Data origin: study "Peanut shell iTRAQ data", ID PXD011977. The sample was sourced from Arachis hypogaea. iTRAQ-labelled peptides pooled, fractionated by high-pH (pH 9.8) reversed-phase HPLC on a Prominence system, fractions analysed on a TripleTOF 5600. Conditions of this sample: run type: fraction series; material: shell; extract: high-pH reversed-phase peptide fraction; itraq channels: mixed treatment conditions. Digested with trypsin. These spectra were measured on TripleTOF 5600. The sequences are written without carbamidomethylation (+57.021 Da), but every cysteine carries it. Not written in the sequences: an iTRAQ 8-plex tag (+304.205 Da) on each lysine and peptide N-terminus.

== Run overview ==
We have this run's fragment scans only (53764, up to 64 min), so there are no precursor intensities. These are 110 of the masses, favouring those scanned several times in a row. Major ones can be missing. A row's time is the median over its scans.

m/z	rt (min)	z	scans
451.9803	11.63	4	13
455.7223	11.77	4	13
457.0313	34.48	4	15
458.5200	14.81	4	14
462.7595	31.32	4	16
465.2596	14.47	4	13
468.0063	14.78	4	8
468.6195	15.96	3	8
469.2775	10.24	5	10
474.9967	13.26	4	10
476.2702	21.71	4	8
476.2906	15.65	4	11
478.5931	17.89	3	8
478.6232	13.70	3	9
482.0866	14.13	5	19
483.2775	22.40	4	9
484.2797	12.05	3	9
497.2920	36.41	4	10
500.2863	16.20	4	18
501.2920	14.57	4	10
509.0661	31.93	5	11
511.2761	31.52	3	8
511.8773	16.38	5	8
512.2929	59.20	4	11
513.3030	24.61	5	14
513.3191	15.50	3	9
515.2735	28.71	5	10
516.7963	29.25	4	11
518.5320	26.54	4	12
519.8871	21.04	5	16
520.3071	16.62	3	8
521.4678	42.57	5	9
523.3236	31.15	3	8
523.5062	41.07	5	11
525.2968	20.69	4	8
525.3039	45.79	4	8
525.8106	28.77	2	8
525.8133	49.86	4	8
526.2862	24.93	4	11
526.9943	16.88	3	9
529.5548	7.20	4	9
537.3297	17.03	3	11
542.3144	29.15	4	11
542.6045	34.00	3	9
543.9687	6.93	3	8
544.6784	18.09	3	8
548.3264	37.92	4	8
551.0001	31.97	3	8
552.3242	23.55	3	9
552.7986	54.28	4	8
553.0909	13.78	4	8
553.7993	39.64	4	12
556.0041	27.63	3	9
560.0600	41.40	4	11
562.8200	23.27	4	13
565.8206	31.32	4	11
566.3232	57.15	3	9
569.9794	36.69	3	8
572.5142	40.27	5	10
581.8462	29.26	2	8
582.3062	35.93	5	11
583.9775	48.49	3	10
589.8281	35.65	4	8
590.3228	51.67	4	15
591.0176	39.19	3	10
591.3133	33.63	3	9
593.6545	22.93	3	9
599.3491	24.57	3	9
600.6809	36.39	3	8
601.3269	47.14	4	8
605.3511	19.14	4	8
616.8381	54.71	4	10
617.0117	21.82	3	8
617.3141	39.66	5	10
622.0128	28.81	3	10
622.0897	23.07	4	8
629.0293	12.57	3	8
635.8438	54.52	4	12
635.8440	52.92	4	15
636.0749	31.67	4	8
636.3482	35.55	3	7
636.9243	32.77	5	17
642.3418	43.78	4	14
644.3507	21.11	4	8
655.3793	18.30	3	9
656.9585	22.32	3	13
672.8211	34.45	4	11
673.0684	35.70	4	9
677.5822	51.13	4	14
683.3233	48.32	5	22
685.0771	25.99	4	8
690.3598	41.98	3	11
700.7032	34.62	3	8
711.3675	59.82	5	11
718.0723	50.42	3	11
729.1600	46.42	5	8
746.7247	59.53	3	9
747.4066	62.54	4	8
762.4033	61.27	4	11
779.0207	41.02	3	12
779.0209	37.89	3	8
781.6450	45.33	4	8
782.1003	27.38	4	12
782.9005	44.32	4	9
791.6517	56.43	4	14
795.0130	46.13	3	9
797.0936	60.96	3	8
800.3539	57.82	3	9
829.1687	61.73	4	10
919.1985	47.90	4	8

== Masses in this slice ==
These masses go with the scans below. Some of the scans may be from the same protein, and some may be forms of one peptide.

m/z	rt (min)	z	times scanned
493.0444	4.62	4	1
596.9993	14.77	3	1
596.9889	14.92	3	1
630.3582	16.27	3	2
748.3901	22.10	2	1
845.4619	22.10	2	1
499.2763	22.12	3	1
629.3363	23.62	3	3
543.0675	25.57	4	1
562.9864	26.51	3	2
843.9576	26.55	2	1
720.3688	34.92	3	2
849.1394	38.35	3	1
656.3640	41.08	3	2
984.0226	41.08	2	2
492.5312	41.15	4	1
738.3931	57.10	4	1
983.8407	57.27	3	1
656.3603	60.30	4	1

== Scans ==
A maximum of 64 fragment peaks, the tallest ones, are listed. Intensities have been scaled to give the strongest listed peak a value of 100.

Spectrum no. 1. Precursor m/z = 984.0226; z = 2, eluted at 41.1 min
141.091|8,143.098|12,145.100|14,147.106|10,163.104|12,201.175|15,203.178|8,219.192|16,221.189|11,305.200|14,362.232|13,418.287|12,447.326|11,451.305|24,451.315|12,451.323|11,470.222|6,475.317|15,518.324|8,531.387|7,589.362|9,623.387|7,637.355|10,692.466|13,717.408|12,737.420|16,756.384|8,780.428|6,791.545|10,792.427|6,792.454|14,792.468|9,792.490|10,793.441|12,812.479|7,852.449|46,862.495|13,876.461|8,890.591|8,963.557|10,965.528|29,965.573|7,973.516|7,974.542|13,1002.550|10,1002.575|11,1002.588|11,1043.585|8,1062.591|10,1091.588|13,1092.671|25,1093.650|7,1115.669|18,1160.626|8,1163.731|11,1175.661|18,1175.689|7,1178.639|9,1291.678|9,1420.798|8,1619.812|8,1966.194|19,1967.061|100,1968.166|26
Assigned peaks: 852.45 b5 | 965.53 b6 | 1175.66 b8 | 1115.67 y7 | 737.42 b4 | 475.32 b2 | 362.23 b1 | 451.32 y1 | 1002.58 y6 | 447.33 a2 | 1062.59 b7 | 792.43 y4
Potential peptides: {"GLFDDLPLPEDK": "99%"}
From: Exocyst complex component Sec8 (Ahy_B09g098885, A0A444XSD6)

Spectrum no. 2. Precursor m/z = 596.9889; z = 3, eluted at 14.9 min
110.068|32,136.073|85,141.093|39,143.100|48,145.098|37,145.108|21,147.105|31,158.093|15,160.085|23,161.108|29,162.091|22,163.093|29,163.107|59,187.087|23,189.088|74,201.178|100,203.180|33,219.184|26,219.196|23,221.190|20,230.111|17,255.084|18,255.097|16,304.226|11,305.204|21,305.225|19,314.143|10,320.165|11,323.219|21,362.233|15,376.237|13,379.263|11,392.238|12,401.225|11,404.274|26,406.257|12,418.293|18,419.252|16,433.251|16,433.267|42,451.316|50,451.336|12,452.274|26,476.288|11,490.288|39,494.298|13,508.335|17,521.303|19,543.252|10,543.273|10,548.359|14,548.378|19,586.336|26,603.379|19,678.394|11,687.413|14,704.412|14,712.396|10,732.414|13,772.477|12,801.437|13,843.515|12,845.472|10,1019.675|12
Assigned peaks: 136.07 immonium Y | 451.32 y1 | 490.29 b2 | 548.38 y2 | 603.38 b3 | 362.23 b1 | 732.41 b4 | 801.44 b5-H2O
Potential peptides: {"GQLESYQMPK": "98%"}
From: Exocyst complex component Sec8 (Ahy_B09g098885, A0A444XSD6)

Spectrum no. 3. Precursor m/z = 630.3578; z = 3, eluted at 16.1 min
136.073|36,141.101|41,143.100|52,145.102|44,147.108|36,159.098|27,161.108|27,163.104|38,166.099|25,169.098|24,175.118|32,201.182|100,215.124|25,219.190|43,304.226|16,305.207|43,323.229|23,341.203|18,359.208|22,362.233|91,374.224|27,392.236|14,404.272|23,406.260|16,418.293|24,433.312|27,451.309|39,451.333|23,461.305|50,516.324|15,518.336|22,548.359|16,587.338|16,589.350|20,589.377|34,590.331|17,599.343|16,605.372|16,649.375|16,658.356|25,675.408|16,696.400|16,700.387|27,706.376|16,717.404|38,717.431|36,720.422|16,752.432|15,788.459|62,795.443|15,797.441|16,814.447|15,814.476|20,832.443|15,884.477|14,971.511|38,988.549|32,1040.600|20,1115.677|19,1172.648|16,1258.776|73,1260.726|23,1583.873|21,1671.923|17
Assigned peaks: 362.23 b1 | 788.46 b5 | 461.31 b2 | 717.40 y6 | 971.51 y9-NH3 | 717.43 b4 | 175.12 y1 | 988.55 y9 | 433.31 a2 | 700.39 b4-NH3 | 359.21 y6++ | 589.35 b3 | 814.48 y7 | 1172.65 b9 | 797.44 y7-NH3 | 706.38 y13-NH3++ | 884.48 y8-NH3
Potential peptides: {"GVQQAISSPAAFRPR": "99%"}
From: Exocyst complex component Sec8 (Ahy_B09g098885, A0A444XSD6)

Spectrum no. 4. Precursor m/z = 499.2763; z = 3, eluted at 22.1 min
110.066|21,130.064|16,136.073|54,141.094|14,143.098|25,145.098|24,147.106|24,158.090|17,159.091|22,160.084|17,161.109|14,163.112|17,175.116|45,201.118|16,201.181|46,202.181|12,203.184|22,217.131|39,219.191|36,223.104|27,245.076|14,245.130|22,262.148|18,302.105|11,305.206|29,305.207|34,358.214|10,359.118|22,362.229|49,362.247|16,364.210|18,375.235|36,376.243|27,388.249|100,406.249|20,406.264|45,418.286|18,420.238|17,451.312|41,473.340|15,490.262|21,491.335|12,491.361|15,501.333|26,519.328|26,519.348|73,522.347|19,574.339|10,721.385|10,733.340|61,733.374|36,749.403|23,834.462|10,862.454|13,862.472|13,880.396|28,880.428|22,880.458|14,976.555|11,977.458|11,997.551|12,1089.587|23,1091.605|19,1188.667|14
Assigned peaks: 519.35 b2 | 733.34 y7 | 175.12 y1 | 406.26 b1 | 375.24 y3 | 501.33 b2-H2O | 880.43 y8 | 359.12 internal-GGED | 490.26 y4 | 262.15 y2 | 158.09 y1-NH3 | 977.46 y9 | 358.21 y3-NH3
Potential peptides: {"TLPFGGEDISR": "99%"}
From: Actin-related protein 9 (Ahy_A09g043147, A0A445BHN1)

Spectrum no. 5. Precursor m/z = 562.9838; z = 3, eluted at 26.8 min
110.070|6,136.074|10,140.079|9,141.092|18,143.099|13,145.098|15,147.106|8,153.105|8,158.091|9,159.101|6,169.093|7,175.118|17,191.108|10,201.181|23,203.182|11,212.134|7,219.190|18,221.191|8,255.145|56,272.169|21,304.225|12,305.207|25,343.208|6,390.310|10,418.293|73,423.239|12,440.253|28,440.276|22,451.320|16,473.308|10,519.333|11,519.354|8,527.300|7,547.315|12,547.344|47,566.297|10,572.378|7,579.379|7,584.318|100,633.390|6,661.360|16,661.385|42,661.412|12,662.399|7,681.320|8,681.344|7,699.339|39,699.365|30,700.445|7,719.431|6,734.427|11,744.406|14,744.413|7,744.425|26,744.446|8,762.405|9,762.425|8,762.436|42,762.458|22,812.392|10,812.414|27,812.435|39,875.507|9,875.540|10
Assigned peaks: 584.32 y6 | 418.29 b1 | 255.15 y2-NH3 | 547.34 b2 | 661.39 b3 | 812.44 y8 | 699.34 y7 | 440.25 y4 | 744.43 b4-H2O | 272.17 y2 | 175.12 y1 | 423.24 y4-NH3 | 566.30 y6-H2O | 875.51 b5 | 158.09 y1-NH3 | 762.43 b4 | 519.35 a2 | 681.32 y7-H2O | 527.30 y5 | 633.39 a3 | 343.21 y3
Potential peptides: {"LENTLLDGSPAPR": "99%"}
From: non-specific serine/threonine protein kinase (Ahy_A08g041035, A0A445C1F4)

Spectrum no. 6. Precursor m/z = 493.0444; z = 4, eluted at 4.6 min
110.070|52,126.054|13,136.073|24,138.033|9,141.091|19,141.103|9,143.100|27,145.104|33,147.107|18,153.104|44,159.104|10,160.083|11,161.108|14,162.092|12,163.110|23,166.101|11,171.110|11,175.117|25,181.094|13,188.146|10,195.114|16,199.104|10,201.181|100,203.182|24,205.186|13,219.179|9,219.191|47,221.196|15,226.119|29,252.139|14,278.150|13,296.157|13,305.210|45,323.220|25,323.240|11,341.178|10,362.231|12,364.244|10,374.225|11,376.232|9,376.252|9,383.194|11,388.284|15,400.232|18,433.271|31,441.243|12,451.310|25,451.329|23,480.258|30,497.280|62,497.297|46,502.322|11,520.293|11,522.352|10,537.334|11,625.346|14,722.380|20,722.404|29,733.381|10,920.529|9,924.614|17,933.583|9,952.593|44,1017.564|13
Assigned peaks: 497.28 y4 | 305.21 tag ion | 952.59 b3 | 433.27 b1 | 480.26 y4-NH3 | 722.40 y6 | 175.12 y1 | 400.23 y3 | 924.61 a3 | 625.35 y5 | 1017.56 y9
Potential peptides: {"QSKPPTPQPPQR": "99%"}
From: Ribosomal protein L17 (Ahy_A09g045902, A0A445BNE4)

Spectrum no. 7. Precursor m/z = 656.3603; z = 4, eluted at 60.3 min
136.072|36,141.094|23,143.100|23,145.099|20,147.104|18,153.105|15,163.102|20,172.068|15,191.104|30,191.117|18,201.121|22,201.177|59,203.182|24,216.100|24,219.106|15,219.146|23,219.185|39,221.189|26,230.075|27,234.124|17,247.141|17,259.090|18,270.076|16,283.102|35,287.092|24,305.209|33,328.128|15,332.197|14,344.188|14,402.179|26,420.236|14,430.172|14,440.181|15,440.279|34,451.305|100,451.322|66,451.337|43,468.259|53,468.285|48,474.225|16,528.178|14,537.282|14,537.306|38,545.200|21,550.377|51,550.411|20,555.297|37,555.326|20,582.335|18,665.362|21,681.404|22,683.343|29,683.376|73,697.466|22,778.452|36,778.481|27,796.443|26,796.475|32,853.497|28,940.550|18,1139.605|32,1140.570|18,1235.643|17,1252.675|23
Assigned peaks: 683.38 b3 | 451.32 y1 | 550.38 y2 | 468.29 b1 | 537.31 b2-H2O | 555.30 b2 | 778.45 b4-H2O | 440.28 a1 | 796.44 b4 | 1252.68 b9 | 697.47 y3 | 665.36 b3-H2O | 940.55 y5 | 1235.64 b9-NH3 | 332.20 internal-LAF
Potential peptides: {"YSQLGNDGLLAFVENFVK": "90%"}
From: Exocyst complex component Sec8 (Ahy_B09g098885, A0A444XSD6)

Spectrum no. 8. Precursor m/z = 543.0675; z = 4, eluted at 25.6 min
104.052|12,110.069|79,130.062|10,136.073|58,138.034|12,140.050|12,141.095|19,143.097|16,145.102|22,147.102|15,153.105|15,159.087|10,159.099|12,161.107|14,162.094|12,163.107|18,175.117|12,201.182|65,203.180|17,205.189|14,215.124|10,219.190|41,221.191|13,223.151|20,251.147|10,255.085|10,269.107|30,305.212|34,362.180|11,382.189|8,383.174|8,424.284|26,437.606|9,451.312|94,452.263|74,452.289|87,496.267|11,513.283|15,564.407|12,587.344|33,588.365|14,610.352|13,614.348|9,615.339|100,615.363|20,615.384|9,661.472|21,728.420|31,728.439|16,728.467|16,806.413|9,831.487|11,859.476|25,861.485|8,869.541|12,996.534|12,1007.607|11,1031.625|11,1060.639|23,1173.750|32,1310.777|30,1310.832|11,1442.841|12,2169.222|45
Assigned peaks: 615.34 b2 | 451.31 y1 | 452.29 b1 | 110.07 immonium H | 305.21 tag ion | 587.34 a2 | 728.42 b3 | 1310.78 y8 | 424.28 a1 | 859.48 b4 | 1060.64 y6 | 104.05 immonium M | 996.53 b5 | 564.41 y2 | 437.61 y8+++ | 382.19 internal-IMH
Potential peptides: {"FYIMHIENRPLK": "99%"}
From: Ureidoglycolate hydrolase (Ahy_B09g099120, A0A444XTU3)

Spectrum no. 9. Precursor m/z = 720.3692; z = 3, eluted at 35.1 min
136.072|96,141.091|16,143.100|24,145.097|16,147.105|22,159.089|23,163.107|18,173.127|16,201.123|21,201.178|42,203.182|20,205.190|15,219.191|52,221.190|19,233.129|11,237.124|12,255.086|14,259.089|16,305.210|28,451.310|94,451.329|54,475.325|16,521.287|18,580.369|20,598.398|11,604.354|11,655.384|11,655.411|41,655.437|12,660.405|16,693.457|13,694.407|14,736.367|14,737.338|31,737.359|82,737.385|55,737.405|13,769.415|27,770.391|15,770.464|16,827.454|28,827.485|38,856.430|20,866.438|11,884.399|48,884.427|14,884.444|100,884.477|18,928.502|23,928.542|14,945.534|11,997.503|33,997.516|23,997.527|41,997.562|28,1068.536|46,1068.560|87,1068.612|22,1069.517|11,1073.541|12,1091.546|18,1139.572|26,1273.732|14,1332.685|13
Assigned peaks: 737.36 b4 | 997.53 y7-H2O | 305.21 tag ion | 928.50 y6 | 856.43 a5 | 521.29 a2 | 884.43 b5 | 694.41 y4
Potential peptides: {"N[Deamidated]Q[Deamidated]STFFLSAYDGAK": "45%"}
From: MRG domain-containing protein (Ahy_B01g052906, A0A445AQP8), if the peptide is right

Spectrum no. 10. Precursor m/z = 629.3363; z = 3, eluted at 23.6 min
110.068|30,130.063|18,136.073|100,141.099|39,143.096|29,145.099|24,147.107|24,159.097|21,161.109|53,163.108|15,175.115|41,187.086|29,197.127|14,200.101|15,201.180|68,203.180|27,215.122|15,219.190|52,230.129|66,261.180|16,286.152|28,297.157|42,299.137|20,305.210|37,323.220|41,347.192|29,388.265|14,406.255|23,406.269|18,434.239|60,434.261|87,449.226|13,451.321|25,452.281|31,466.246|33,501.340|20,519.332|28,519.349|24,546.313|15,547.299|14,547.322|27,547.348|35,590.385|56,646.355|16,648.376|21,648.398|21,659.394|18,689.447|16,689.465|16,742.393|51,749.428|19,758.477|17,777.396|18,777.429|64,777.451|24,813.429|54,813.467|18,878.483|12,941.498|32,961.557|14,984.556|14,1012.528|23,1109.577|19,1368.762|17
Assigned peaks: 434.26 b1 | 777.43 b4 | 813.43 y6 | 742.39 y5 | 297.16 internal-PAQ | 547.35 b2 | 466.25 y3 | 941.50 y7 | 286.15 y2-NH3 | 519.35 a2 | 1012.53 y8 | 406.26 a1 | 648.38 b3 | 1109.58 y9 | 449.23 y3-NH3
Potential peptides: {"ELTEPAQAIYYQR": "99%"}
From: non-specific serine/threonine protein kinase (Ahy_A08g041035, A0A445C1F4)

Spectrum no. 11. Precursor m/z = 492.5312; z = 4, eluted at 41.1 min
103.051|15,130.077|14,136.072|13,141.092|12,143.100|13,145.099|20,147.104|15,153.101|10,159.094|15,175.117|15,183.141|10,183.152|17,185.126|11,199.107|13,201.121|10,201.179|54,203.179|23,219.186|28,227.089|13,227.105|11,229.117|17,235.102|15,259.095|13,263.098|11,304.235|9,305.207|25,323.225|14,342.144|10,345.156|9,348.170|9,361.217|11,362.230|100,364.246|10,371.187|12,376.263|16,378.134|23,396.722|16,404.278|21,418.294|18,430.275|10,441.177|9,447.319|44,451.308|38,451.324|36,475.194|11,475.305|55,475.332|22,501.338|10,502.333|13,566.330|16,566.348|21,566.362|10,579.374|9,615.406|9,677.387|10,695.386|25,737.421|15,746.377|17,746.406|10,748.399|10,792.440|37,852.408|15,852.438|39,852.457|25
The same neutral mass as scan 1, at another charge and at about the same time. Recurring here: that scan's b1, b4, b5, y1 and y4.
Assigned peaks: 362.23 b1 | 447.32 a2 | 852.44 b5 | 792.44 y4 | 451.32 y1 | 695.39 y3 | 566.35 y2 | 396.72 y4++ | 737.42 b4 | 677.39 y3-H2O
Potential peptides: {"GLFDDLPLPEDK": "99%"}
From: Exocyst complex component Sec8 (Ahy_B09g098885, A0A444XSD6)

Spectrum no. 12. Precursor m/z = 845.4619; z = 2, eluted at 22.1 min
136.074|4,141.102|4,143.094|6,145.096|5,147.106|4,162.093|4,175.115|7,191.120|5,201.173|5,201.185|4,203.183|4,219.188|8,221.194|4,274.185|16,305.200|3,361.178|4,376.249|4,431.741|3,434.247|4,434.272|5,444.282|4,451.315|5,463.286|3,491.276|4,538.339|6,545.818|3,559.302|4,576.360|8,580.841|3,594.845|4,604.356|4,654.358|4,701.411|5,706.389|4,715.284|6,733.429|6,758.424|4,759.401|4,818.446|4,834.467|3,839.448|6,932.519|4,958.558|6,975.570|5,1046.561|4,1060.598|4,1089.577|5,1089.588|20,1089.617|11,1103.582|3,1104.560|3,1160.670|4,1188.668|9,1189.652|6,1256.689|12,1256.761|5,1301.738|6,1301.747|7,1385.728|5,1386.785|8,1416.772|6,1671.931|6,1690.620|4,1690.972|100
Assigned peaks: 274.19 y2 | 1256.69 y12 | 576.36 a3 | 1301.74 b10 | 1416.77 b11 | 1060.60 b8 | 932.52 b6 | 434.25 b1 | 758.42 y7 | 604.36 b3 | 491.28 b2 | 463.29 a2
Potential peptides: {"EGLQTVGALQDVR": "99%"}
From: Exocyst complex component Sec8 (Ahy_B09g098885, A0A444XSD6)

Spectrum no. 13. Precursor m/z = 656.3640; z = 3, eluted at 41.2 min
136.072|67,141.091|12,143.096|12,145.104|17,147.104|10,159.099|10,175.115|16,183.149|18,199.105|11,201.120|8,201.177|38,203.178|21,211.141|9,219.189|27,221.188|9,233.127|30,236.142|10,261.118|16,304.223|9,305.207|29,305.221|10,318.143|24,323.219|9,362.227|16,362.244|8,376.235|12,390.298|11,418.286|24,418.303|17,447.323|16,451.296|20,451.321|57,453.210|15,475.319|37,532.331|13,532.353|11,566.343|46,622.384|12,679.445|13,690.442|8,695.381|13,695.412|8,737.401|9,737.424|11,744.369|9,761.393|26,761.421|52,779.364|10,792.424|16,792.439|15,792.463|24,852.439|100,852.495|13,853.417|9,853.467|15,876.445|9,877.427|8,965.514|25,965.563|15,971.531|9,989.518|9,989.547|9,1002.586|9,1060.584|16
Same neutral mass as scan 11, at another charge and at about the same time. Shared peaks include scan 11's b1, b4, b5, y1, y2, y3 and y4.
Assigned peaks: 852.44 b5 | 451.32 y1 | 566.34 y2 | 475.32 b2 | 965.51 b6 | 362.23 b1 | 447.32 a2 | 792.44 y4 | 695.38 y3 | 622.38 b3 | 737.42 b4 | 1002.59 y6
Potential peptides: {"GLFDDLPLPEDK": "99%"}
From: Exocyst complex component Sec8 (Ahy_B09g098885, A0A444XSD6)

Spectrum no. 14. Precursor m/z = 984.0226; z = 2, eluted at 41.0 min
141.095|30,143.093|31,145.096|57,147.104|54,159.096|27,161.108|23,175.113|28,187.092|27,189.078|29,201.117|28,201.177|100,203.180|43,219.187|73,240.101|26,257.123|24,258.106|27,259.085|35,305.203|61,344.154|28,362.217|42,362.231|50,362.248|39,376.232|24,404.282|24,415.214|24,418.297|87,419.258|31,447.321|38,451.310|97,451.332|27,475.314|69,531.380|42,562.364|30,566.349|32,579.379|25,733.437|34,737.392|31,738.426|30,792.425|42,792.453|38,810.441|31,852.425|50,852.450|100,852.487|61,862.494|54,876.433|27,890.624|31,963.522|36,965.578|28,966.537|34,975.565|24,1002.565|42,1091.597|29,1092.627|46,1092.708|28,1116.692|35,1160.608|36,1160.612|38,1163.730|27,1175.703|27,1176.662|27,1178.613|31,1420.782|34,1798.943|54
The same precursor as scan 1 and at about the same time. Recurring here: that scan's b1, b2, b5, y1 and y6.
Assigned peaks: 852.45 b5 | 451.31 y1 | 475.31 b2 | 362.23 b1 | 1002.57 y6 | 792.45 y4 | 447.32 a2 | 566.35 y2 | 737.39 b4
Potential peptides: {"GLFDDLPLPEDK": "99%"}
From: Exocyst complex component Sec8 (Ahy_B09g098885, A0A444XSD6)

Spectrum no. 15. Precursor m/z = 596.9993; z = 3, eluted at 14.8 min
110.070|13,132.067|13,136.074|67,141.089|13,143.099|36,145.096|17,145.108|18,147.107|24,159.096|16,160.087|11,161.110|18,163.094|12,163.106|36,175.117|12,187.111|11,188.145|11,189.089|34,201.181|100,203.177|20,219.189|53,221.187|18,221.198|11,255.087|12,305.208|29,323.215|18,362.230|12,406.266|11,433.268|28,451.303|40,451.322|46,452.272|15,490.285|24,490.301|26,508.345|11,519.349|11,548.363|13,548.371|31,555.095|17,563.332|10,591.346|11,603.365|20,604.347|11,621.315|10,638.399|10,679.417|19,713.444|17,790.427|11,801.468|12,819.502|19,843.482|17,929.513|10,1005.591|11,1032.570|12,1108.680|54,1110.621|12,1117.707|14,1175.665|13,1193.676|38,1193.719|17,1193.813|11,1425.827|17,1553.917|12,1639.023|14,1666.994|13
The same precursor as scan 2 and at about the same time. Shared peaks include that scan's b1, b2, b3, y1 and y2.
Assigned peaks: 136.07 immonium Y | 451.32 y1 | 548.37 y2 | 490.30 b2 | 603.37 b3 | 679.42 y3 | 362.23 b1
Potential peptides: {"GQLESYQMPK": "99%"}
From: Exocyst complex component Sec8 (Ahy_B09g098885, A0A444XSD6)

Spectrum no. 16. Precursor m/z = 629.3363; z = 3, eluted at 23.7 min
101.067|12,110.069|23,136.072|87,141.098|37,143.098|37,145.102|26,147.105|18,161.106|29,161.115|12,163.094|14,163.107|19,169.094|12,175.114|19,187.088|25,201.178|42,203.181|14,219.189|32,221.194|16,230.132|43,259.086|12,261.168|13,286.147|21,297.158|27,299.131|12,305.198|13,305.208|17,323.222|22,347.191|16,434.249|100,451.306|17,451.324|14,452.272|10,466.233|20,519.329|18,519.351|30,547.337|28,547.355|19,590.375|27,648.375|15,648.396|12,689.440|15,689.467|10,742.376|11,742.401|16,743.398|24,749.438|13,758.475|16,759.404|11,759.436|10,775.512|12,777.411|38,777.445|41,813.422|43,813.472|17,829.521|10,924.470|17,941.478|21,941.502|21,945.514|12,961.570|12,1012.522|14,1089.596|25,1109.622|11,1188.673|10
Same precursor as scan 10 and at about the same time. Shared peaks include scan 10's b2, b4, y5, y6, y7 and y8.
Assigned peaks: 434.25 b1 | 813.42 y6 | 777.45 b4 | 519.35 a2 | 547.34 b2 | 286.15 y2-NH3 | 941.48 y7 | 466.23 y3 | 924.47 y7-NH3 | 1012.52 y8 | 945.51 b6 | 648.40 b3 | 742.38 y5 | 759.40 b4-H2O
Potential peptides: {"ELTEPAQAIYYQR": "99%"}
From: non-specific serine/threonine protein kinase (Ahy_A08g041035, A0A445C1F4)

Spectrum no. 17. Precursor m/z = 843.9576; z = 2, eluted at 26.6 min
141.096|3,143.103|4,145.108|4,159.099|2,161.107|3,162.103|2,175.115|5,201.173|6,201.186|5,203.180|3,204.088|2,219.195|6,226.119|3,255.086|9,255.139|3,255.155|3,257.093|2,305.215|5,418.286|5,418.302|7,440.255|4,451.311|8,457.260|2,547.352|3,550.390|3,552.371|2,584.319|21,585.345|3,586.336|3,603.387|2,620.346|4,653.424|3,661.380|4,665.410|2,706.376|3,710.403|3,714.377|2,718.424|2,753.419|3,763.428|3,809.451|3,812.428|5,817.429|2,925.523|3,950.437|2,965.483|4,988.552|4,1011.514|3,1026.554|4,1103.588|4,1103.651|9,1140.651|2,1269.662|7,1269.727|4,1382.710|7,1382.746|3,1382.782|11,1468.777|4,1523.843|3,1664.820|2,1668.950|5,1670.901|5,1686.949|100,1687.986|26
The same neutral mass as scan 5, in a different charge state and at about the same time. Shared peaks include that scan's b1, b3, y4, y6 and y8.
Assigned peaks: 1686.95 p | 584.32 y6 | 1269.66 y12 | 418.30 b1 | 812.43 y8 | 305.22 tag ion | 1026.55 y10 | 661.38 b3 | 440.26 y4 | 925.52 y9
Potential peptides: {"LENTLLDGSPAPR": "90%"}
From: non-specific serine/threonine protein kinase (Ahy_A08g041035, A0A445C1F4)

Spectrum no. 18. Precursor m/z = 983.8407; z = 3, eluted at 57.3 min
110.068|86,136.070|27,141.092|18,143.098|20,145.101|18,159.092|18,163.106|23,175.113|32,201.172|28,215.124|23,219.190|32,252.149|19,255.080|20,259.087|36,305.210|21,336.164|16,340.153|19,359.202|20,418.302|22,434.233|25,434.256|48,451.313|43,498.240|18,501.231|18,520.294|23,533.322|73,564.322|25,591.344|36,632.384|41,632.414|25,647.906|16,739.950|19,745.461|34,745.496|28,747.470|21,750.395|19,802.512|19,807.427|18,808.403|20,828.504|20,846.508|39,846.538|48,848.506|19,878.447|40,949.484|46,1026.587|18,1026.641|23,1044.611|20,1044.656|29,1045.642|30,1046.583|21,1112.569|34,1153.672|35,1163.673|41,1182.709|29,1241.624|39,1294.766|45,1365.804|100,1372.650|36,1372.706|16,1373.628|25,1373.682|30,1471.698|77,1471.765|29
Assigned peaks: 1365.80 b10 | 1471.70 y13 | 533.32 b2 | 846.54 b5 | 434.26 b1 | 949.48 y9 | 1294.77 b9 | 632.38 b3 | 1163.67 b8-H2O | 878.45 y8 | 591.34 b8++ | 564.32 y4 | 828.50 b5-H2O | 1044.61 b7 | 739.95 b11++
Potential peptides: {"EVVLTPTHLAIVMEYAAGGELFER": "99%"}
From: non-specific serine/threonine protein kinase (Ahy_A08g041035, A0A445C1F4)

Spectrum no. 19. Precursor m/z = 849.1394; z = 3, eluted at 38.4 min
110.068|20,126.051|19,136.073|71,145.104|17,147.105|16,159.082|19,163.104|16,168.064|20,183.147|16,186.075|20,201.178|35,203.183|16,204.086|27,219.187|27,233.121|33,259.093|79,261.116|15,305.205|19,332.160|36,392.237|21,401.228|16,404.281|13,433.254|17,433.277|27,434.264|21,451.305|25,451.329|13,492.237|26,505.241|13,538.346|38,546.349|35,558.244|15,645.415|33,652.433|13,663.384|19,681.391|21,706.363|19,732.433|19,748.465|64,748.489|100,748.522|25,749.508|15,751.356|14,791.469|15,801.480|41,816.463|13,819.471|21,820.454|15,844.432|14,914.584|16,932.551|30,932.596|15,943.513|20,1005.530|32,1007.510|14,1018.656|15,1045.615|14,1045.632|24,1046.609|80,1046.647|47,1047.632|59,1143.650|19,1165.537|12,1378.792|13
Assigned peaks: 748.49 y4 | 1046.61 b7 | 136.07 immonium Y | 801.48 b5-H2O | 538.35 y2 | 332.16 internal-PYA | 546.35 b2 | 645.42 b3 | 932.55 b6 | 433.28 b1 | 819.47 b5 | 1143.65 b8
Potential peptides: {"QIVSSLNPYAASYVPLSK": "90%"}
From: CUE domain-containing protein (Ahy_B08g089570, A0A444XYA2)

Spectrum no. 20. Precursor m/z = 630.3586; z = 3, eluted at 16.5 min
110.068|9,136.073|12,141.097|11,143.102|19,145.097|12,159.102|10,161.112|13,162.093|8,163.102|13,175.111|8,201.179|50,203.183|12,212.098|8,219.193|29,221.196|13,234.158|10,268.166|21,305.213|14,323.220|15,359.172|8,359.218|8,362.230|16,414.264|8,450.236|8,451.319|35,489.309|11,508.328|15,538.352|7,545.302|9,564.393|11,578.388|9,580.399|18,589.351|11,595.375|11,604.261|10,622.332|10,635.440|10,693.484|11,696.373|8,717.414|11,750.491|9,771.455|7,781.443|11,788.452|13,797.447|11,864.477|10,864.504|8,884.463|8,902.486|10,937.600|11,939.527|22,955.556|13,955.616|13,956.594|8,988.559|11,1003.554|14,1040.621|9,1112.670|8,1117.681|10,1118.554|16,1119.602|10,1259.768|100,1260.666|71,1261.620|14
Same precursor as scan 3 and at about the same time. The peaks in common include scan 3's b1, b3, b4 and b5.
Assigned peaks: 362.23 b1 | 788.45 b5 | 988.56 b7 | 717.41 b4 | 589.35 b3 | 797.45 y7-NH3 | 884.46 y8-NH3
Potential peptides: {"GVQQAISSPAAFRPR": "90%"}
From: Exocyst complex component Sec8 (Ahy_B09g098885, A0A444XSD6)

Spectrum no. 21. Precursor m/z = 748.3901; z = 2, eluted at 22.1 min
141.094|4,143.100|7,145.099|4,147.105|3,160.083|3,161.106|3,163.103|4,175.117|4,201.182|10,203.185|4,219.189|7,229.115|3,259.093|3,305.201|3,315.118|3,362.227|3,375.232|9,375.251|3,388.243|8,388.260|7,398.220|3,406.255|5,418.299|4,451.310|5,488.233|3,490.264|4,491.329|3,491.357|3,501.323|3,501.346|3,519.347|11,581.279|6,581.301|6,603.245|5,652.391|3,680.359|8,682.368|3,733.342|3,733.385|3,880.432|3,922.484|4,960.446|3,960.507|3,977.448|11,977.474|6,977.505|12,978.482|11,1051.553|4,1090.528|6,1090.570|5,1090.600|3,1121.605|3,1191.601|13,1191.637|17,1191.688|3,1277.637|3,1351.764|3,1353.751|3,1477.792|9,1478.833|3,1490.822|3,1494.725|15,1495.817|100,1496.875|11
Same neutral mass as scan 4, in a different charge state and at about the same time. Recurring here: scan 4's b1, b2, y1, y3, y4, y7, y8 and y9.
Assigned peaks: 1495.82 p | 519.35 b2 | 375.23 y3 | 977.47 y9 | 406.26 b1 | 1090.57 y10 | 175.12 y1 | 490.26 y4 | 491.36 a2 | 880.43 y8 | 960.45 y9-NH3 | 733.34 y7
Potential peptides: {"TLPFGGEDISR": "90%"}
From: Actin-related protein 9 (Ahy_A09g043147, A0A445BHN1)

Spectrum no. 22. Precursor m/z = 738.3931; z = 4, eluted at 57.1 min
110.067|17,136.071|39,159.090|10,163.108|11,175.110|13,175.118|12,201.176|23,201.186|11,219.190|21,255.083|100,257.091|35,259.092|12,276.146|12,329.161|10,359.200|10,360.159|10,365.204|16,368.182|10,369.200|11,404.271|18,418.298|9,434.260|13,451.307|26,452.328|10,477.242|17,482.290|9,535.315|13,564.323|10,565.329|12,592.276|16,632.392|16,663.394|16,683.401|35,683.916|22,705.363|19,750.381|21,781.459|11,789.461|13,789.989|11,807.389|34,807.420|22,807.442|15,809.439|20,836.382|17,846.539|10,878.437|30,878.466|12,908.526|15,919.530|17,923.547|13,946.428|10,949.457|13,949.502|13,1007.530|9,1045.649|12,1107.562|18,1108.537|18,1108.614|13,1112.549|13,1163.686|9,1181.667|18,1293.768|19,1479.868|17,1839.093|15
Assigned peaks: 683.40 b10++ | 807.39 y7 | 878.44 y8 | 750.38 y6 | 1181.67 b8 | 919.53 b14++ | 632.39 b3 | 949.46 y9 | 434.26 b1 | 1112.55 y10 | 565.33 y4 13C | 175.12 y1 | 846.54 b5 | 564.32 y4 | 360.16 internal-VME | 1163.69 b8-H2O
Potential peptides: {"EVVLTPTHLAIVMEYAAGGELFER selected as M+1": "99%"}
From: non-specific serine/threonine protein kinase (Ahy_A08g041035, A0A445C1F4)

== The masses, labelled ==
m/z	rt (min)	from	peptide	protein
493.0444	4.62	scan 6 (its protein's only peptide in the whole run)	QSKPPTPQPPQR	Ribosomal protein L17 (A0A445BNE4) (rests on one peptide)
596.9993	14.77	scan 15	GQLESYQMPK	Exocyst complex component Sec8 (A0A444XSD6)
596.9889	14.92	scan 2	GQLESYQMPK	Exocyst complex component Sec8 (A0A444XSD6)
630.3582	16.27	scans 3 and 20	GVQQAISSPAAFRPR	Exocyst complex component Sec8 (A0A444XSD6)
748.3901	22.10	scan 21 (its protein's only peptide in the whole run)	TLPFGGEDISR	Actin-related protein 9 (A0A445BHN1) (rests on one peptide)
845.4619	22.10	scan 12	EGLQTVGALQDVR	Exocyst complex component Sec8 (A0A444XSD6)
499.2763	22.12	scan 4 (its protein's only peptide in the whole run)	TLPFGGEDISR	Actin-related protein 9 (A0A445BHN1) (rests on one peptide)
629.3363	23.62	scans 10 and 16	ELTEPAQAIYYQR	non-specific serine/threonine protein kinase (A0A445C1F4)
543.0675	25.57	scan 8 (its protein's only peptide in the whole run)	FYIMHIENRPLK	Ureidoglycolate hydrolase (A0A444XTU3) (rests on one peptide)
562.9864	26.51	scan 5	LENTLLDGSPAPR	non-specific serine/threonine protein kinase (A0A445C1F4)
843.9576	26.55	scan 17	LENTLLDGSPAPR	non-specific serine/threonine protein kinase (A0A445C1F4)
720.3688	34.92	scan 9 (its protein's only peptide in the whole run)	N[Deamidated]Q[Deamidated]STFFLSAYDGAK (only a guess)	MRG domain-containing protein (A0A445AQP8), if the peptide is right (rests on one peptide)
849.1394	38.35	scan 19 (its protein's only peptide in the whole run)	QIVSSLNPYAASYVPLSK	CUE domain-containing protein (A0A444XYA2) (rests on one peptide)
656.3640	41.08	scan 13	GLFDDLPLPEDK	Exocyst complex component Sec8 (A0A444XSD6)
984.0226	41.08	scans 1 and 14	GLFDDLPLPEDK	Exocyst complex component Sec8 (A0A444XSD6)
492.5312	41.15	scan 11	GLFDDLPLPEDK	Exocyst complex component Sec8 (A0A444XSD6)
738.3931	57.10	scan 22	EVVLTPTHLAIVMEYAAGGELFER selected as M+1	non-specific serine/threonine protein kinase (A0A445C1F4)
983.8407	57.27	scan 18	EVVLTPTHLAIVMEYAAGGELFER	non-specific serine/threonine protein kinase (A0A445C1F4)
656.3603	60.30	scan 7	YSQLGNDGLLAFVENFVK	Exocyst complex component Sec8 (A0A444XSD6)

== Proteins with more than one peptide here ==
- Scans 1, 2, 3, 7, 11, 12, 13, 14, 15 and 20: 5 peptides of Exocyst complex component Sec8 (Ahy_B09g098885, A0A444XSD6). These scans cover residues 2-13, 174-186, 393-402, 624-641 and 655-669 of its 1050 residues.
- Scans 5, 10, 16, 17, 18 and 22: 3 peptides of non-specific serine/threonine protein kinase (Ahy_A08g041035, A0A445C1F4). These scans cover residues 65-88, 126-138 and 267-279 of its 358 residues.